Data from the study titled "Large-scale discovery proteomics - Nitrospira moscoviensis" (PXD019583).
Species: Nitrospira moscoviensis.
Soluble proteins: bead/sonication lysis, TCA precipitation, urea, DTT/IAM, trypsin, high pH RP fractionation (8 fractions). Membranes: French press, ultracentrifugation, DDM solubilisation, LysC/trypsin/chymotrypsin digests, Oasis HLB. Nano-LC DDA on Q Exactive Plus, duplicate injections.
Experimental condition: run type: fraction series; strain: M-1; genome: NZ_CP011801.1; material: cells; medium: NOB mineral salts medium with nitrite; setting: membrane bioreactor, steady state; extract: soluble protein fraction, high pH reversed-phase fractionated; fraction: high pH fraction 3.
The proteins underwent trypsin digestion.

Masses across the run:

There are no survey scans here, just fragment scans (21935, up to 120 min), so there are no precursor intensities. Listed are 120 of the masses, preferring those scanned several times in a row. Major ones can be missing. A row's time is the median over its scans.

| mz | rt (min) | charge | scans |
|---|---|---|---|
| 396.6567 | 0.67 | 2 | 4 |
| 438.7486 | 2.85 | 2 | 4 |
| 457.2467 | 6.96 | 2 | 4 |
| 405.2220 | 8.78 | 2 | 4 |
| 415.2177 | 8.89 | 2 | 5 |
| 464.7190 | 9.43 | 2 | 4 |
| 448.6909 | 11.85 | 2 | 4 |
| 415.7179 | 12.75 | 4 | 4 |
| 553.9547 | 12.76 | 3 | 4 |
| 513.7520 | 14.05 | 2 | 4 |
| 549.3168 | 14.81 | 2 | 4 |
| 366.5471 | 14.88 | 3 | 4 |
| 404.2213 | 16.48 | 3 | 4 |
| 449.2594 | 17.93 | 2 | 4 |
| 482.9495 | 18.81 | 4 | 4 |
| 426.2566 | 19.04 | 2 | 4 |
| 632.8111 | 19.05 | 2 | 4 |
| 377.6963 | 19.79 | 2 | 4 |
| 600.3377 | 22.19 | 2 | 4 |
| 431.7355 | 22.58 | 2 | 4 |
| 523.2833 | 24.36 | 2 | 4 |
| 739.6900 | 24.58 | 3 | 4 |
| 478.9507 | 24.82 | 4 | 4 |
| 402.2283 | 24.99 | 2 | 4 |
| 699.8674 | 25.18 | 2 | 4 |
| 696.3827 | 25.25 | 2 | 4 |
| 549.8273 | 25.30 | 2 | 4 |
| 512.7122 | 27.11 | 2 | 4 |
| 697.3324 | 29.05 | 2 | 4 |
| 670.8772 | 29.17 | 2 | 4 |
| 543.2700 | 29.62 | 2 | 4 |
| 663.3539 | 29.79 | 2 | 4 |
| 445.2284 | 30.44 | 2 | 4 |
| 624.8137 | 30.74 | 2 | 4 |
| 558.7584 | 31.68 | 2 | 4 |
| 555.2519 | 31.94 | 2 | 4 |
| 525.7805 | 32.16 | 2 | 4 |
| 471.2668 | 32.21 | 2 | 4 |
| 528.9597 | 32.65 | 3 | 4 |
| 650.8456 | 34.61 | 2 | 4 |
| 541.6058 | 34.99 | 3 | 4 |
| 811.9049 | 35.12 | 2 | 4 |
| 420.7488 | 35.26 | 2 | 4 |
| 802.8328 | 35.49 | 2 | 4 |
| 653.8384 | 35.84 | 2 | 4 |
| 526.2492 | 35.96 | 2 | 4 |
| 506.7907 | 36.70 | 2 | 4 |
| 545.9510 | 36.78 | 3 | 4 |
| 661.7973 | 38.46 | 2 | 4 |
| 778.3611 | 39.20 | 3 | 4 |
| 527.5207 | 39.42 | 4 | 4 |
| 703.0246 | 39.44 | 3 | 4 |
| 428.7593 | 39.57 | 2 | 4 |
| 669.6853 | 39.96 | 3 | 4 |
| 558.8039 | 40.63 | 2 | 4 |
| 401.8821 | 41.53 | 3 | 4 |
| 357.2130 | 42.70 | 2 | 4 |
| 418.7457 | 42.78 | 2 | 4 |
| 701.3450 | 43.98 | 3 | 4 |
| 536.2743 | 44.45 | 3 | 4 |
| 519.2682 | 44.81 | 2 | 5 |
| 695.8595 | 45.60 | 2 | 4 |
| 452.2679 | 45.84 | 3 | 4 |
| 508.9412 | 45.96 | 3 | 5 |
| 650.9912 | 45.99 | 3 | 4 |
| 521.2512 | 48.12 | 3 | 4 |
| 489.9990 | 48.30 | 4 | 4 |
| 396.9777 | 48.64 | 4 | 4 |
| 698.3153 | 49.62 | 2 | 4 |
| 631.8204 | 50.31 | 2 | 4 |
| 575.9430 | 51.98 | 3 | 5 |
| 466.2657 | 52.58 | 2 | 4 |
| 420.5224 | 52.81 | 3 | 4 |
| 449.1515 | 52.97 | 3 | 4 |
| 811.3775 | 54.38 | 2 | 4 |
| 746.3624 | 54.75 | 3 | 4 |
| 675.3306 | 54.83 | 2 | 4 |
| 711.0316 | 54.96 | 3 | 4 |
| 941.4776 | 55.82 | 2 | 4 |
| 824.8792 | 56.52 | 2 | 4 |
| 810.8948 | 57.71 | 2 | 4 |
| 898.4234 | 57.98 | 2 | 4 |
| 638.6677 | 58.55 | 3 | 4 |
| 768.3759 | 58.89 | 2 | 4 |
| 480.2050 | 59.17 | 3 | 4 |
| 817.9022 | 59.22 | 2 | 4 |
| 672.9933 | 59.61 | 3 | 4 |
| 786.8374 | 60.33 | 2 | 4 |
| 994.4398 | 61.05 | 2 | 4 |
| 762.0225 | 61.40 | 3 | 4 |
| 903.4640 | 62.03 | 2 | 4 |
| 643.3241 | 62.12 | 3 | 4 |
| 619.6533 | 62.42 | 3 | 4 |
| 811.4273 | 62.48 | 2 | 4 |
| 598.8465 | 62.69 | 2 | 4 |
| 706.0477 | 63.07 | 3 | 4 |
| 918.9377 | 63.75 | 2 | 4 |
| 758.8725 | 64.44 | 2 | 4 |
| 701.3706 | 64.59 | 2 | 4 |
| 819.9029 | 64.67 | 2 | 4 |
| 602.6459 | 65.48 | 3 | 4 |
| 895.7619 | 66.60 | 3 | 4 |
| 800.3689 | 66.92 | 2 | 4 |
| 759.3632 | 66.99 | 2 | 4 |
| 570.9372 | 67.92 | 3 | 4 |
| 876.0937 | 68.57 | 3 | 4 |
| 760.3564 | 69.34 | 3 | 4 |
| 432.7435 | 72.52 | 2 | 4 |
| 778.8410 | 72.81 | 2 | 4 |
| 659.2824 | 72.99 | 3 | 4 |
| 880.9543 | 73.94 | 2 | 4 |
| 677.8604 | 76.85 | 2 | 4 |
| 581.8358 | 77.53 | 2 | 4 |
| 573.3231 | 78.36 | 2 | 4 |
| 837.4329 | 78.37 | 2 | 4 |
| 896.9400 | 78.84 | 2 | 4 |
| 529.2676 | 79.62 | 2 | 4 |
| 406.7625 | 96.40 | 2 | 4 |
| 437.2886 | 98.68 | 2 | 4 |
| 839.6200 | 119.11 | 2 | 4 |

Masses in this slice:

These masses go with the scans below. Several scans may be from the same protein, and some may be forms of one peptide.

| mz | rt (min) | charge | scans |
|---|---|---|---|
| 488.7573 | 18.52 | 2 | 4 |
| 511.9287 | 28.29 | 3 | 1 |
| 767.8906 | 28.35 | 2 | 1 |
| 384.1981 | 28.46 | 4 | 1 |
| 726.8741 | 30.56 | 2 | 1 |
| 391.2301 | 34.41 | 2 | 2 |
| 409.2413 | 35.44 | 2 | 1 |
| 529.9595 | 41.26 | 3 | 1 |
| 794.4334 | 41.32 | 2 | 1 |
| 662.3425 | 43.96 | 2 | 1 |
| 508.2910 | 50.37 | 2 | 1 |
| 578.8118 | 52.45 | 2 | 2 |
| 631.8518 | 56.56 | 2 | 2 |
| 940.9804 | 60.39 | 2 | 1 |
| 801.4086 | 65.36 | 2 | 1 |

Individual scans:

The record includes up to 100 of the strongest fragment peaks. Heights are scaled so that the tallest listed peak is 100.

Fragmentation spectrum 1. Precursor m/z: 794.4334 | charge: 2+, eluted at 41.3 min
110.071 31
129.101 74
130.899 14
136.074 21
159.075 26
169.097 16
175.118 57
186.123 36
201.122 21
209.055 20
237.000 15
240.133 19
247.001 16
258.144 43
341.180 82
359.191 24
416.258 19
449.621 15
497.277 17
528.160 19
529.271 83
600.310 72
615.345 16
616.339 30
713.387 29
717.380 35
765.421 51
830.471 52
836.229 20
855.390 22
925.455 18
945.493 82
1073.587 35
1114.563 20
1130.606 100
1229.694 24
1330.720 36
Putative peptide: TGVTVGKDITAEQLR
Chance of being right: 99%
Alternative assignments: n/a
Peak identities:
  175.118 y1
  416.258 y3
  616.339 y5
  717.380 y6
  830.471 y7
  945.493 y8
  1073.587 y9
  1130.606 y10
  1229.694 y11
  615.345 y11 2+
  1330.720 y12
  159.075 b2
  258.144 b3
  359.191 b4
  240.133 b3-H2O
  341.180 b4-H2O
  497.277 b6-H2O
  186.123 internal GK
  201.122 internal VT

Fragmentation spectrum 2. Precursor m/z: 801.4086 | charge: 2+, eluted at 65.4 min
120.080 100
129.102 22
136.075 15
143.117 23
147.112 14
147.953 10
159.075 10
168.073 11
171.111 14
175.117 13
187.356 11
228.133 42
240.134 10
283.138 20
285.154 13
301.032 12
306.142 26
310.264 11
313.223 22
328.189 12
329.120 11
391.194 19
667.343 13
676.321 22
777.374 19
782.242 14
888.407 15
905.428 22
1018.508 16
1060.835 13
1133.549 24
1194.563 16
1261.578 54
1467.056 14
Putative peptide: LGGIGADIQTGLDESR
Chance of being right: 99%
Alternative assignments: n/a
Peak identities:
  175.117 y1
  391.194 y3
  676.321 y6
  777.374 y7
  905.428 y8
  1018.508 y9
  1133.549 y10
  1261.578 y12
  171.111 b2
  228.133 b3
  888.407 y8-NH3
  143.117 a2
  159.075 internal TG
  285.154 internal GGIG

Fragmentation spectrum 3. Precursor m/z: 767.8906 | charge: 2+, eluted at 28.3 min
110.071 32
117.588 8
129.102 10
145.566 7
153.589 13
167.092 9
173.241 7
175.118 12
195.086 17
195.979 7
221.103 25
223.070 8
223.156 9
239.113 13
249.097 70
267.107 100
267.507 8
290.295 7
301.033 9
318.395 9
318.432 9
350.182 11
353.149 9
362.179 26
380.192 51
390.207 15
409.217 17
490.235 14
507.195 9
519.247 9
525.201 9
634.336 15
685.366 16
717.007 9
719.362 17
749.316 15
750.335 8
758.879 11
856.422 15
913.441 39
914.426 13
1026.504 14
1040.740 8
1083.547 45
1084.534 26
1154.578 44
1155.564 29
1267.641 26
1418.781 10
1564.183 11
Putative peptide: EHLAGLGHSIEQSR at M+1
Chance of being right: 99%
Alternative assignments: n/a
Peak identities:
  175.118 y1
  390.207 y3
  519.247 y4
  719.362 y6
  856.422 y7
  913.441 y8
  1083.547 y10
  1154.578 y11
  634.336 y12 2+
  267.107 b2
  380.192 b3
  249.097 b2-H2O
  362.179 b3-H2O
  490.235 b5-H2O
  239.113 a2
  758.879 prec-NH3 2+
  167.092 internal GH-CO
  195.086 internal GH
  110.071 imm H

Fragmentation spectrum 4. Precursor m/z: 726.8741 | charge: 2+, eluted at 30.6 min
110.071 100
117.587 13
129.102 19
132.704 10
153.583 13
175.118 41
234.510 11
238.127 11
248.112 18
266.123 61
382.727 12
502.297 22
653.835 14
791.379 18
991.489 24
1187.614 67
Putative peptide: AGHPVSISSDVVER
Chance of being right: 90%
Alternative assignments: n/a
Peak identities:
  175.118 y1
  502.297 y4
  791.379 y7
  991.489 y9
  1187.614 y11
  266.123 b3
  653.835 y12-H2O 2+
  248.112 b3-H2O
  238.127 a3
  110.071 imm H

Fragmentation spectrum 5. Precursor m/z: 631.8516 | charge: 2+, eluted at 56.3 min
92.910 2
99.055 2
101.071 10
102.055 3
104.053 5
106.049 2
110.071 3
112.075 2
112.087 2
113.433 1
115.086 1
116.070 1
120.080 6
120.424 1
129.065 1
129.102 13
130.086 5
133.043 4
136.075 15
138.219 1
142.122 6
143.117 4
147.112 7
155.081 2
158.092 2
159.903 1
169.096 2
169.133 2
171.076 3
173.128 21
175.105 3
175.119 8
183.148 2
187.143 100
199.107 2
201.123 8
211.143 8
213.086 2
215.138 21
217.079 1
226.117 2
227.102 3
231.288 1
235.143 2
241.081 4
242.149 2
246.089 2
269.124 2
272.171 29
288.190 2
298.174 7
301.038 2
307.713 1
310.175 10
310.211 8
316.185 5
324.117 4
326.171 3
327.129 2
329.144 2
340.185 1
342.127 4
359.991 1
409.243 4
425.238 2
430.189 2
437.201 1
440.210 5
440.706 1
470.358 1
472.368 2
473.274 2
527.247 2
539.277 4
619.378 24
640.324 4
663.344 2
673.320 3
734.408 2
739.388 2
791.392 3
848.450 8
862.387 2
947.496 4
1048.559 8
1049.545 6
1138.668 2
Putative peptide: TITVNDPLVYK
Chance of being right: 99%
Alternative assignments: n/a
Peak identities:
  147.112 y1
  310.175 y2
  409.243 y3
  619.378 y5
  734.408 y6
  848.450 y7
  1048.559 y9
  215.138 b2
  316.185 b3
  129.102 y1-H2O
  130.086 y1-NH3
  298.174 b3-H2O
  187.143 a2
  288.190 a3
  173.128 internal TV-CO
  183.148 internal PL-CO
  201.123 internal TV
  211.143 internal PL
  213.086 internal DP
  310.211 internal PLV
  326.171 internal DPL
  327.129 internal NDP
  329.144 internal VND
  425.238 internal DPLV
  430.189 internal TVND
  440.210 internal NDPL
  473.274 internal PLVY
  136.075 imm Y

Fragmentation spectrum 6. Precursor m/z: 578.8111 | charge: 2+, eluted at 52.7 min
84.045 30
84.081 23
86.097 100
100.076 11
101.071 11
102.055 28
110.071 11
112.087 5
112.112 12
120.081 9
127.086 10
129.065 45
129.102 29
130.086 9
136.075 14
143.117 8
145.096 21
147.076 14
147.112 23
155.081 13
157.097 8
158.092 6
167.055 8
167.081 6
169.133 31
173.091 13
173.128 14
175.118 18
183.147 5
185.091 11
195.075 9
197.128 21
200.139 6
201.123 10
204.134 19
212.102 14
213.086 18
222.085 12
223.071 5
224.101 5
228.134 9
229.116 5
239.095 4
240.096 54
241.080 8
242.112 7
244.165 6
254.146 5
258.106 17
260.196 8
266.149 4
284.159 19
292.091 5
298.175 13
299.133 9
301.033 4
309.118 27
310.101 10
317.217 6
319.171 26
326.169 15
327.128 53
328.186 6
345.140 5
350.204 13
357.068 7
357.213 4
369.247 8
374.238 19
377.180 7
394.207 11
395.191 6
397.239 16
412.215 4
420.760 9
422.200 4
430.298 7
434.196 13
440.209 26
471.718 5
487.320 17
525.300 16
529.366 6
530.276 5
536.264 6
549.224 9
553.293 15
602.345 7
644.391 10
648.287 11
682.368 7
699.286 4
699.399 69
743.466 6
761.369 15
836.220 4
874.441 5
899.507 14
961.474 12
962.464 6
Putative peptide: EQSLPDLNLK
Chance of being right: 99%
Alternative assignments: n/a
Peak identities:
  147.112 y1
  260.196 y2
  374.238 y3
  487.320 y4
  602.345 y5
  699.399 y6
  350.204 y6 2+
  899.507 y8
  258.106 b2
  345.140 b3
  129.102 y1-H2O
  130.086 y1-NH3
  357.213 y3-NH3
  682.368 y6-NH3
  240.096 b2-H2O
  241.080 b2-NH3
  327.128 b3-H2O
  440.209 b4-H2O
  102.055 a1
  298.175 internal SLP
  326.169 internal LPD
  553.293 internal PDLNL
  84.045 imm E-H2O
  84.081 imm K-NH3
  86.097 imm L/I
  101.071 imm Q

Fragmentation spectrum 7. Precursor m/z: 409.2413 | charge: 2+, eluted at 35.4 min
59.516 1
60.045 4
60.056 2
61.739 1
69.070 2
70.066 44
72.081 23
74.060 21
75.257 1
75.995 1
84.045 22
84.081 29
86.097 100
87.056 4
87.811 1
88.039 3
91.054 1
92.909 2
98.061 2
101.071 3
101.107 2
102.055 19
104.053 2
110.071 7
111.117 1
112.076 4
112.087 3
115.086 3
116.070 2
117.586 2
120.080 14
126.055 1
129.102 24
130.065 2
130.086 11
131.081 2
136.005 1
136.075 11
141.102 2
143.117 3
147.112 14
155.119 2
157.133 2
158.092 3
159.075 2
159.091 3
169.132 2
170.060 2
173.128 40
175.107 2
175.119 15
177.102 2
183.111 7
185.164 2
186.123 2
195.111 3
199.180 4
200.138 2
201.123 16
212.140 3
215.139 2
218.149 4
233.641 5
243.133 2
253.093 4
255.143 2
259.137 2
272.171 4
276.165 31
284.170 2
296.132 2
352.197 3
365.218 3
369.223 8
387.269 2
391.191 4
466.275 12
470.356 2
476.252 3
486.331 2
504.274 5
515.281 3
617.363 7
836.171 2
Putative peptide: SLLLDTR
Chance of being right: 98%
Alternative assignments: n/a
Peak identities:
  175.119 y1
  276.165 y2
  391.191 y3
  504.274 y4
  617.363 y5
  201.123 b2
  158.092 y1-NH3
  259.137 y2-NH3
  183.111 b2-H2O
  60.045 a1
  173.128 a2
  74.060 imm T
  86.097 imm L/I
  88.039 imm D
  112.087 imm R-NH3

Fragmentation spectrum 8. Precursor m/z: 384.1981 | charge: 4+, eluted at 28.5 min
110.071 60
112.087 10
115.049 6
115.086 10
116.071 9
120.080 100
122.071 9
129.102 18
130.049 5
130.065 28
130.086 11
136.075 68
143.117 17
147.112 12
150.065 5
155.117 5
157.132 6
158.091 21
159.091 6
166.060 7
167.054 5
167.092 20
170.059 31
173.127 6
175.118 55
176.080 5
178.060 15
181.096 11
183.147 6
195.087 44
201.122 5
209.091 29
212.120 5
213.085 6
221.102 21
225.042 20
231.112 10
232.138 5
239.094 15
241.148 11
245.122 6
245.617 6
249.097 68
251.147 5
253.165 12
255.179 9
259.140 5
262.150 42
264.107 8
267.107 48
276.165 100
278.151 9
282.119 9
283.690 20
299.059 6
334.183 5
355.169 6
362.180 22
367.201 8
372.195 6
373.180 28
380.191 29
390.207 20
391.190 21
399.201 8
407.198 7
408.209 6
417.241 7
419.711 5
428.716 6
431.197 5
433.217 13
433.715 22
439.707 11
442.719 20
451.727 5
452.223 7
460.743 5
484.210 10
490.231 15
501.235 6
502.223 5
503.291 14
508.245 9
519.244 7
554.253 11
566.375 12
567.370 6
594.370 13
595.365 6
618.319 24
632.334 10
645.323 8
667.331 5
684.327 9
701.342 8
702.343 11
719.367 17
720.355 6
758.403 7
Putative peptide: EHLAGLGHSIEQSR
Chance of being right: 99%
Alternative assignments: n/a
Peak identities:
  175.118 y1
  262.150 y2
  390.207 y3
  632.334 y5
  719.367 y6
  428.716 y7 2+
  267.107 b2
  380.191 b3
  508.245 b5
  408.209 b8 2+
  451.727 b9 2+
  158.091 y1-NH3
  245.122 y2-NH3
  372.195 y3-H2O
  373.180 y3-NH3
  501.235 y4-H2O
  502.223 y4-NH3
  702.343 y6-NH3
  419.711 y7-H2O 2+
  249.097 b2-H2O
  362.180 b3-H2O
  433.217 b4-H2O
  399.201 b8-H2O 2+
  442.719 b9-H2O 2+
  264.107 internal GHS-H2O
  282.119 internal GHS
  110.071 imm H
  112.087 imm R-NH3

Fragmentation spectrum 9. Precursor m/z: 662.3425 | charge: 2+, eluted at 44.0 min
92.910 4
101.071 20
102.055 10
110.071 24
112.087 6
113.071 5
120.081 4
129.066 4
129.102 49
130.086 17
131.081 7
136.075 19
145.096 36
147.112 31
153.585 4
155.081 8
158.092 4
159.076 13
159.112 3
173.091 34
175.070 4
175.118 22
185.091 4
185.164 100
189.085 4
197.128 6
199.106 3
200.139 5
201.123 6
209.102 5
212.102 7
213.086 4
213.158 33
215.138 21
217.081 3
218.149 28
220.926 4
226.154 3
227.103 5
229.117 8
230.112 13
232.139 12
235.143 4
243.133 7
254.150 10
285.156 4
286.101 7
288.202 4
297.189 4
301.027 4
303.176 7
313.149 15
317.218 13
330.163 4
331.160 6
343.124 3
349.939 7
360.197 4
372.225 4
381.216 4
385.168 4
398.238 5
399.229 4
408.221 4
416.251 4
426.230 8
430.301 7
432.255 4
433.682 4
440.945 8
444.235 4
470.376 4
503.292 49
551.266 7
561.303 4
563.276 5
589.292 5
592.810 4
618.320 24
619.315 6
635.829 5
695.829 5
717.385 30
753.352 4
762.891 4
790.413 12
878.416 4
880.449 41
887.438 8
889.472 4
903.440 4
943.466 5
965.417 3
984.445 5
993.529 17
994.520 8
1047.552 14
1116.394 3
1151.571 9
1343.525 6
Putative peptide: TAGTLYVDGGTIR
Chance of being right: 90%
Alternative assignments: n/a
Peak identities:
  175.118 y1
  288.202 y2
  503.292 y5
  618.320 y6
  717.385 y7
  880.449 y8
  993.529 y9
  173.091 b2
  230.112 b3
  331.160 b4
  878.416 b9
  158.092 y1-NH3
  372.225 y3-NH3
  155.081 b2-H2O
  212.102 b3-H2O
  313.149 b4-H2O
  426.230 b5-H2O
  589.292 b6-H2O
  145.096 a2
  112.087 imm R-NH3
  136.075 imm Y

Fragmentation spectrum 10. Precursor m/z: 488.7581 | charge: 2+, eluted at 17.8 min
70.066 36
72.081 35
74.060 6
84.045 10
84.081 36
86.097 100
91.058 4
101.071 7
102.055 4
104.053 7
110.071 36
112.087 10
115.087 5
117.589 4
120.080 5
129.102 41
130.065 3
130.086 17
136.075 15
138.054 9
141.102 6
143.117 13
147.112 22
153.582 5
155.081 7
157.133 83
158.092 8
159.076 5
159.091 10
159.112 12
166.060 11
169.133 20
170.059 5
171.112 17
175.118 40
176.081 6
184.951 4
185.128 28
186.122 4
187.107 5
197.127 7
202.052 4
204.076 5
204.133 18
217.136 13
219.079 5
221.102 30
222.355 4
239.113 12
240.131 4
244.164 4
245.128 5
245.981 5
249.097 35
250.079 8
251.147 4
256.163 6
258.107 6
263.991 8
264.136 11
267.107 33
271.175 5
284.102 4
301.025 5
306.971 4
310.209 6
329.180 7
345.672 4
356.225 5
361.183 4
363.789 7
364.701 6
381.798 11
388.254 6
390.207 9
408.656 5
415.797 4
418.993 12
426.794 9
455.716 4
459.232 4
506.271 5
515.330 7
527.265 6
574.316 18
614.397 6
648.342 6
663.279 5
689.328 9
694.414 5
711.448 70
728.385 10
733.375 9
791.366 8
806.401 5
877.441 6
Putative peptide: AIAM(ox)GEAIGK
Chance of being right: 85%
Alternative assignments: n/a
Peak identities:
  147.112 y1
  204.133 y2
  388.254 y4
  574.316 y6
  361.183 y7 2+
  185.128 b2
  256.163 b3
  129.102 y1-H2O
  130.086 y1-NH3
  186.122 y2-H2O
  187.107 y2-NH3
  329.180 y7-CH4SO 2+
  728.385 y8-CH4SO
  157.133 a2
  258.107 internal GEA
  84.045 imm E-H2O
  84.081 imm K-NH3
  86.097 imm L/I
  102.055 imm E
  104.053 imm M

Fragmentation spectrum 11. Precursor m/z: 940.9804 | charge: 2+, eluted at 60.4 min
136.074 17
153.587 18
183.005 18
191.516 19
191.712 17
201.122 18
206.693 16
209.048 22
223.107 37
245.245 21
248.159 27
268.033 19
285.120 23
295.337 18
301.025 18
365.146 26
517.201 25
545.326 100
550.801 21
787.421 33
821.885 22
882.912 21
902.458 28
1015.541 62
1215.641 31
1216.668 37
Putative peptide: SYNSTLTVLDGGQPTVTK
Chance of being right: 90%
Alternative assignments: n/a
Peak identities:
  248.159 y2
  545.326 y5
  787.421 y8
  902.458 y9
  1015.541 y10
  1215.641 y12
  365.146 b3
  223.107 a2
  201.122 internal TV
  136.074 imm Y

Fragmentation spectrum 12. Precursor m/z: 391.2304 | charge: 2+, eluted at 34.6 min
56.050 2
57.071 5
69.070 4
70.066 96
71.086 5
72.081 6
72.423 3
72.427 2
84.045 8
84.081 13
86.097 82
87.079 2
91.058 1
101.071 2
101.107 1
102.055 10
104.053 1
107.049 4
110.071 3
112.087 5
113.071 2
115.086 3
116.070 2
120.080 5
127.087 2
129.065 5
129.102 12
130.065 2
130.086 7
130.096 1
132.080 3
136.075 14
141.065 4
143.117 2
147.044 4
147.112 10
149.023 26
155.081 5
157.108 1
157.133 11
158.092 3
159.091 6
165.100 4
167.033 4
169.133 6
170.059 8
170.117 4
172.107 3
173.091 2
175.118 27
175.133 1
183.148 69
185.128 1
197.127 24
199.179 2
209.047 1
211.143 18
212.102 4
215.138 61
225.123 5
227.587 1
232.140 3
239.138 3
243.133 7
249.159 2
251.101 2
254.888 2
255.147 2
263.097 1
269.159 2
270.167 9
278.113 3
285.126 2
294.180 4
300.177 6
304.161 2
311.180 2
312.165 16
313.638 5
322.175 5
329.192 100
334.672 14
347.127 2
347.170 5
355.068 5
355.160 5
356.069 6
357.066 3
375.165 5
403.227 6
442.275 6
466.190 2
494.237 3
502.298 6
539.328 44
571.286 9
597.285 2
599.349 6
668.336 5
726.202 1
Putative peptide: ELPIPGR
Chance of being right: 98%
Alternative assignments: n/a
Peak identities:
  175.118 y1
  232.140 y2
  329.192 y3
  442.275 y4
  539.328 y5
  270.167 y5 2+
  243.133 b2
  157.108 y1-H2O
  158.092 y1-NH3
  311.180 y3-H2O
  312.165 y3-NH3
  225.123 b2-H2O
  322.175 b3-H2O
  102.055 a1
  215.138 a2
  127.087 internal PG-CO
  155.081 internal PG
  183.148 internal LP-CO
  211.143 internal LP
  70.066 imm P
  84.045 imm E-H2O
  86.097 imm L/I
  112.087 imm R-NH3

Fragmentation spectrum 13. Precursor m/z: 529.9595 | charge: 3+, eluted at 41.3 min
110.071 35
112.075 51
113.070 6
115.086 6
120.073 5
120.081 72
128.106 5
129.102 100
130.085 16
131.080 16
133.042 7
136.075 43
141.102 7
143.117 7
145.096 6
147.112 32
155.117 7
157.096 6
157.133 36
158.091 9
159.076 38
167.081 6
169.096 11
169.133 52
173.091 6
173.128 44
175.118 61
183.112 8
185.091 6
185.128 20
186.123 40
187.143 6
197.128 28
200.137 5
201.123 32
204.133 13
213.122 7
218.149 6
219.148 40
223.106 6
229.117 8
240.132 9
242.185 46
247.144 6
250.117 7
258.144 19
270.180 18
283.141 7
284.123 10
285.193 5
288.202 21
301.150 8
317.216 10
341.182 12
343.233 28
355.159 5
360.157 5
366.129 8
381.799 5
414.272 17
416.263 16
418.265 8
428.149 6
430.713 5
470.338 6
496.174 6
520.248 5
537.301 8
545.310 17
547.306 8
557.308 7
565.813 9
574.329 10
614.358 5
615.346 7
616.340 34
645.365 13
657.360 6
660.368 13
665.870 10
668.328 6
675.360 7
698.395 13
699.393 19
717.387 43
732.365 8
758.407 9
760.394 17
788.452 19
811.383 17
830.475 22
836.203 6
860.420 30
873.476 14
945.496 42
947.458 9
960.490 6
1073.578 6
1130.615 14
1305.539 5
The same neutral mass as scan 1, at another charge and at about the same time. Recurring here: scan 1's y3, y5, y6, y7, y8, y9, y10 and y11 2+.
Putative peptide: TGVTVGKDITAEQLR
Chance of being right: 99%
Alternative assignments: n/a
Peak identities:
  175.118 y1
  288.202 y2
  416.263 y3
  545.310 y4
  616.340 y5
  717.387 y6
  830.475 y7
  945.496 y8
  1073.578 y9
  537.301 y9 2+
  1130.615 y10
  565.813 y10 2+
  615.346 y11 2+
  665.870 y12 2+
  159.076 b2
  258.144 b3
  758.407 b8
  158.091 y1-NH3
  557.308 y10-NH3 2+
  657.360 y12-NH3 2+
  240.132 b3-H2O
  341.182 b4-H2O
  131.080 a2
  285.193 internal VGK
  301.150 internal GKD

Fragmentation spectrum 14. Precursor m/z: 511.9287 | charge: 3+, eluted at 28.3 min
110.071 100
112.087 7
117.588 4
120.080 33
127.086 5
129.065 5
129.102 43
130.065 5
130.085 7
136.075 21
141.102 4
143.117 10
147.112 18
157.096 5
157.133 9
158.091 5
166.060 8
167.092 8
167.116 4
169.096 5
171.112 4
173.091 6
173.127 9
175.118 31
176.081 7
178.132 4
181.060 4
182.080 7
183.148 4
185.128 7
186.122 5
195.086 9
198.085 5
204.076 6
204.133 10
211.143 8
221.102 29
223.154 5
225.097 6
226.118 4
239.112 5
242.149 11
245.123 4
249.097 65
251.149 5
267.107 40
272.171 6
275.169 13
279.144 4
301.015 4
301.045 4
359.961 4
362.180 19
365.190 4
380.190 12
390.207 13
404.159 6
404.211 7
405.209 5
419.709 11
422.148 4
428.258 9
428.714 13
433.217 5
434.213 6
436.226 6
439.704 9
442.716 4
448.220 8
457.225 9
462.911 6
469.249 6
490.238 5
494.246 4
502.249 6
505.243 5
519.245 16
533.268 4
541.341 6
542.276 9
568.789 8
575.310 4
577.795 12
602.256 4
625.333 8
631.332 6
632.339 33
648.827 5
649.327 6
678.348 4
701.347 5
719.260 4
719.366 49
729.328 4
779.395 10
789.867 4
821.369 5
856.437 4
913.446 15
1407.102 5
The same neutral mass as scan 8, at another charge and at about the same time. Shared peaks include that scan's b2, b3, y1, y3, y5, y6 and y7 2+.
Putative peptide: EHLAGLGHSIEQSR
Chance of being right: 99%
Alternative assignments: n/a
Peak identities:
  175.118 y1
  390.207 y3
  519.245 y4
  632.339 y5
  719.366 y6
  428.714 y7 2+
  913.446 y8
  457.225 y8 2+
  542.276 y10 2+
  577.795 y11 2+
  267.107 b2
  380.190 b3
  226.118 b4 2+
  678.348 b7
  158.091 y1-NH3
  245.123 y2-NH3
  701.347 y6-H2O
  419.709 y7-H2O 2+
  448.220 y8-H2O 2+
  533.268 y10-H2O 2+
  568.789 y11-H2O 2+
  625.333 y12-H2O 2+
  249.097 b2-H2O
  362.180 b3-H2O
  433.217 b4-H2O
  490.238 b5-H2O
  442.716 b9-H2O 2+
  239.112 a2
  129.065 internal AG
  143.117 internal GL-CO
  157.133 internal LA-CO
  167.092 internal GH-CO
  171.112 internal GL
  185.128 internal LA
  195.086 internal GH
  223.154 internal HL-CO
  225.097 internal HS
  242.149 internal LAG
  251.149 internal HL
  365.190 internal GLGH
  110.071 imm H
  112.087 imm R-NH3

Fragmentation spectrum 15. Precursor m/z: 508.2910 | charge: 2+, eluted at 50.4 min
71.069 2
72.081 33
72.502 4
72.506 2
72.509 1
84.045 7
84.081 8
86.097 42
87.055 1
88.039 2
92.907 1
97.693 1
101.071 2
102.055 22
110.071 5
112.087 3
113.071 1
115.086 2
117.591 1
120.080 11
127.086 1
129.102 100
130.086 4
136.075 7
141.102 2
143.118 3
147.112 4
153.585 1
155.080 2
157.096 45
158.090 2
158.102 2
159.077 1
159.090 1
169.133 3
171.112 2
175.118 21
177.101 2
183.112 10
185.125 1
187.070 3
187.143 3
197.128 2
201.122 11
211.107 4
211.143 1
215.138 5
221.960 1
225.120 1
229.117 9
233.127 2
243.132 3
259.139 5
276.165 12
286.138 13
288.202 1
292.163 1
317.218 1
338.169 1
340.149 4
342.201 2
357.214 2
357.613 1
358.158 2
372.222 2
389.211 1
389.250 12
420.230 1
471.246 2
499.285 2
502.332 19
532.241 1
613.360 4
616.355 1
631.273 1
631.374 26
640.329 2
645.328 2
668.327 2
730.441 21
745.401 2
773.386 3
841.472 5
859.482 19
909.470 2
Putative peptide: GVEVELLTR
Chance of being right: 99%
Alternative assignments: n/a
Peak identities:
  175.118 y1
  276.165 y2
  389.250 y3
  502.332 y4
  631.374 y5
  730.441 y6
  859.482 y7
  157.096 b2
  286.138 b3
  158.090 y1-NH3
  259.139 y2-NH3
  372.222 y3-NH3
  613.360 y5-H2O
  357.214 y6-NH3 2+
  129.102 a2
  499.285 prec-H2O 2+
  187.143 internal LT-CO
  197.128 internal LT-H2O
  201.122 internal VE-CO
  211.107 internal VE-H2O
  215.138 internal LT
  225.120 internal EL-H2O
  229.117 internal VE
  243.132 internal EL
  340.149 internal EVE-H2O
  342.201 internal VEL
  358.158 internal EVE
  471.246 internal EVEL
  72.081 imm V
  84.045 imm E-H2O
  86.097 imm L/I
  102.055 imm E
  112.087 imm R-NH3
  158.102 b2 iso1

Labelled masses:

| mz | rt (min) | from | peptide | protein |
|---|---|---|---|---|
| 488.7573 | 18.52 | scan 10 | AIAM(ox)GEAIGK | smc |
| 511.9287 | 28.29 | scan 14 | EHLAGLGHSIEQSR | smc |
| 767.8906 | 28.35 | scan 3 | EHLAGLGHSIEQSR at M+1 | smc |
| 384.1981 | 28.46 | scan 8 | EHLAGLGHSIEQSR | smc |
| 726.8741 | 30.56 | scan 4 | AGHPVSISSDVVER | Uncharacterized protein (A0A0K2GAR3) |
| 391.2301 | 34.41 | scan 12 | ELPIPGR | gltD |
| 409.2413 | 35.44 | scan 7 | SLLLDTR | smc |
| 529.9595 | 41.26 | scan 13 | TGVTVGKDITAEQLR | gltD |
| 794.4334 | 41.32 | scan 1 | TGVTVGKDITAEQLR | gltD |
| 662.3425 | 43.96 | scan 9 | TAGTLYVDGGTIR | Uncharacterized protein (A0A0K2GAR3) |
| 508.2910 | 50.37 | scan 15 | GVEVELLTR | smc |
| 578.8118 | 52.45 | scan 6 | EQSLPDLNLK | Putative Cytochrome c biogenesis protein, ResB-like (A0A0K2G842) |
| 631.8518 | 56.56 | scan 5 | TITVNDPLVYK | Putative Cytochrome c biogenesis protein, ResB-like (A0A0K2G842) |
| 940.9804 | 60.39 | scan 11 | SYNSTLTVLDGGQPTVTK | Putative Cytochrome c biogenesis protein, ResB-like (A0A0K2G842) |
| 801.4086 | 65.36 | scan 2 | LGGIGADIQTGLDESR | smc |

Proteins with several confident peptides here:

- Scans 1, 12 and 13: 2 peptides of Glutamate synthase [NADPH] small chain (gltD, A0A0K2GGQ9). These scans cover residues 214-228 and 245-251 of its 478 residues.
- Scans 2, 3, 7, 8, 10, 14 and 15: 5 peptides of Chromosome partition protein Smc (smc, A0A0K2G869). These scans cover residues 137-143, 235-243, 287-296, 766-781 and 869-882 of its 1228 residues.
- Scans 4 and 9: 2 peptides of Uncharacterized protein (NITMOv2_1264, A0A0K2GAR3). These scans cover residues 75-88 and 151-163 of its 273 residues.
- Scans 5, 6 and 11: 3 peptides of Putative Cytochrome c biogenesis protein, ResB-like (NITMOv2_0705, A0A0K2G842). These scans cover residues 246-274 and 316-325 of its 478 residues.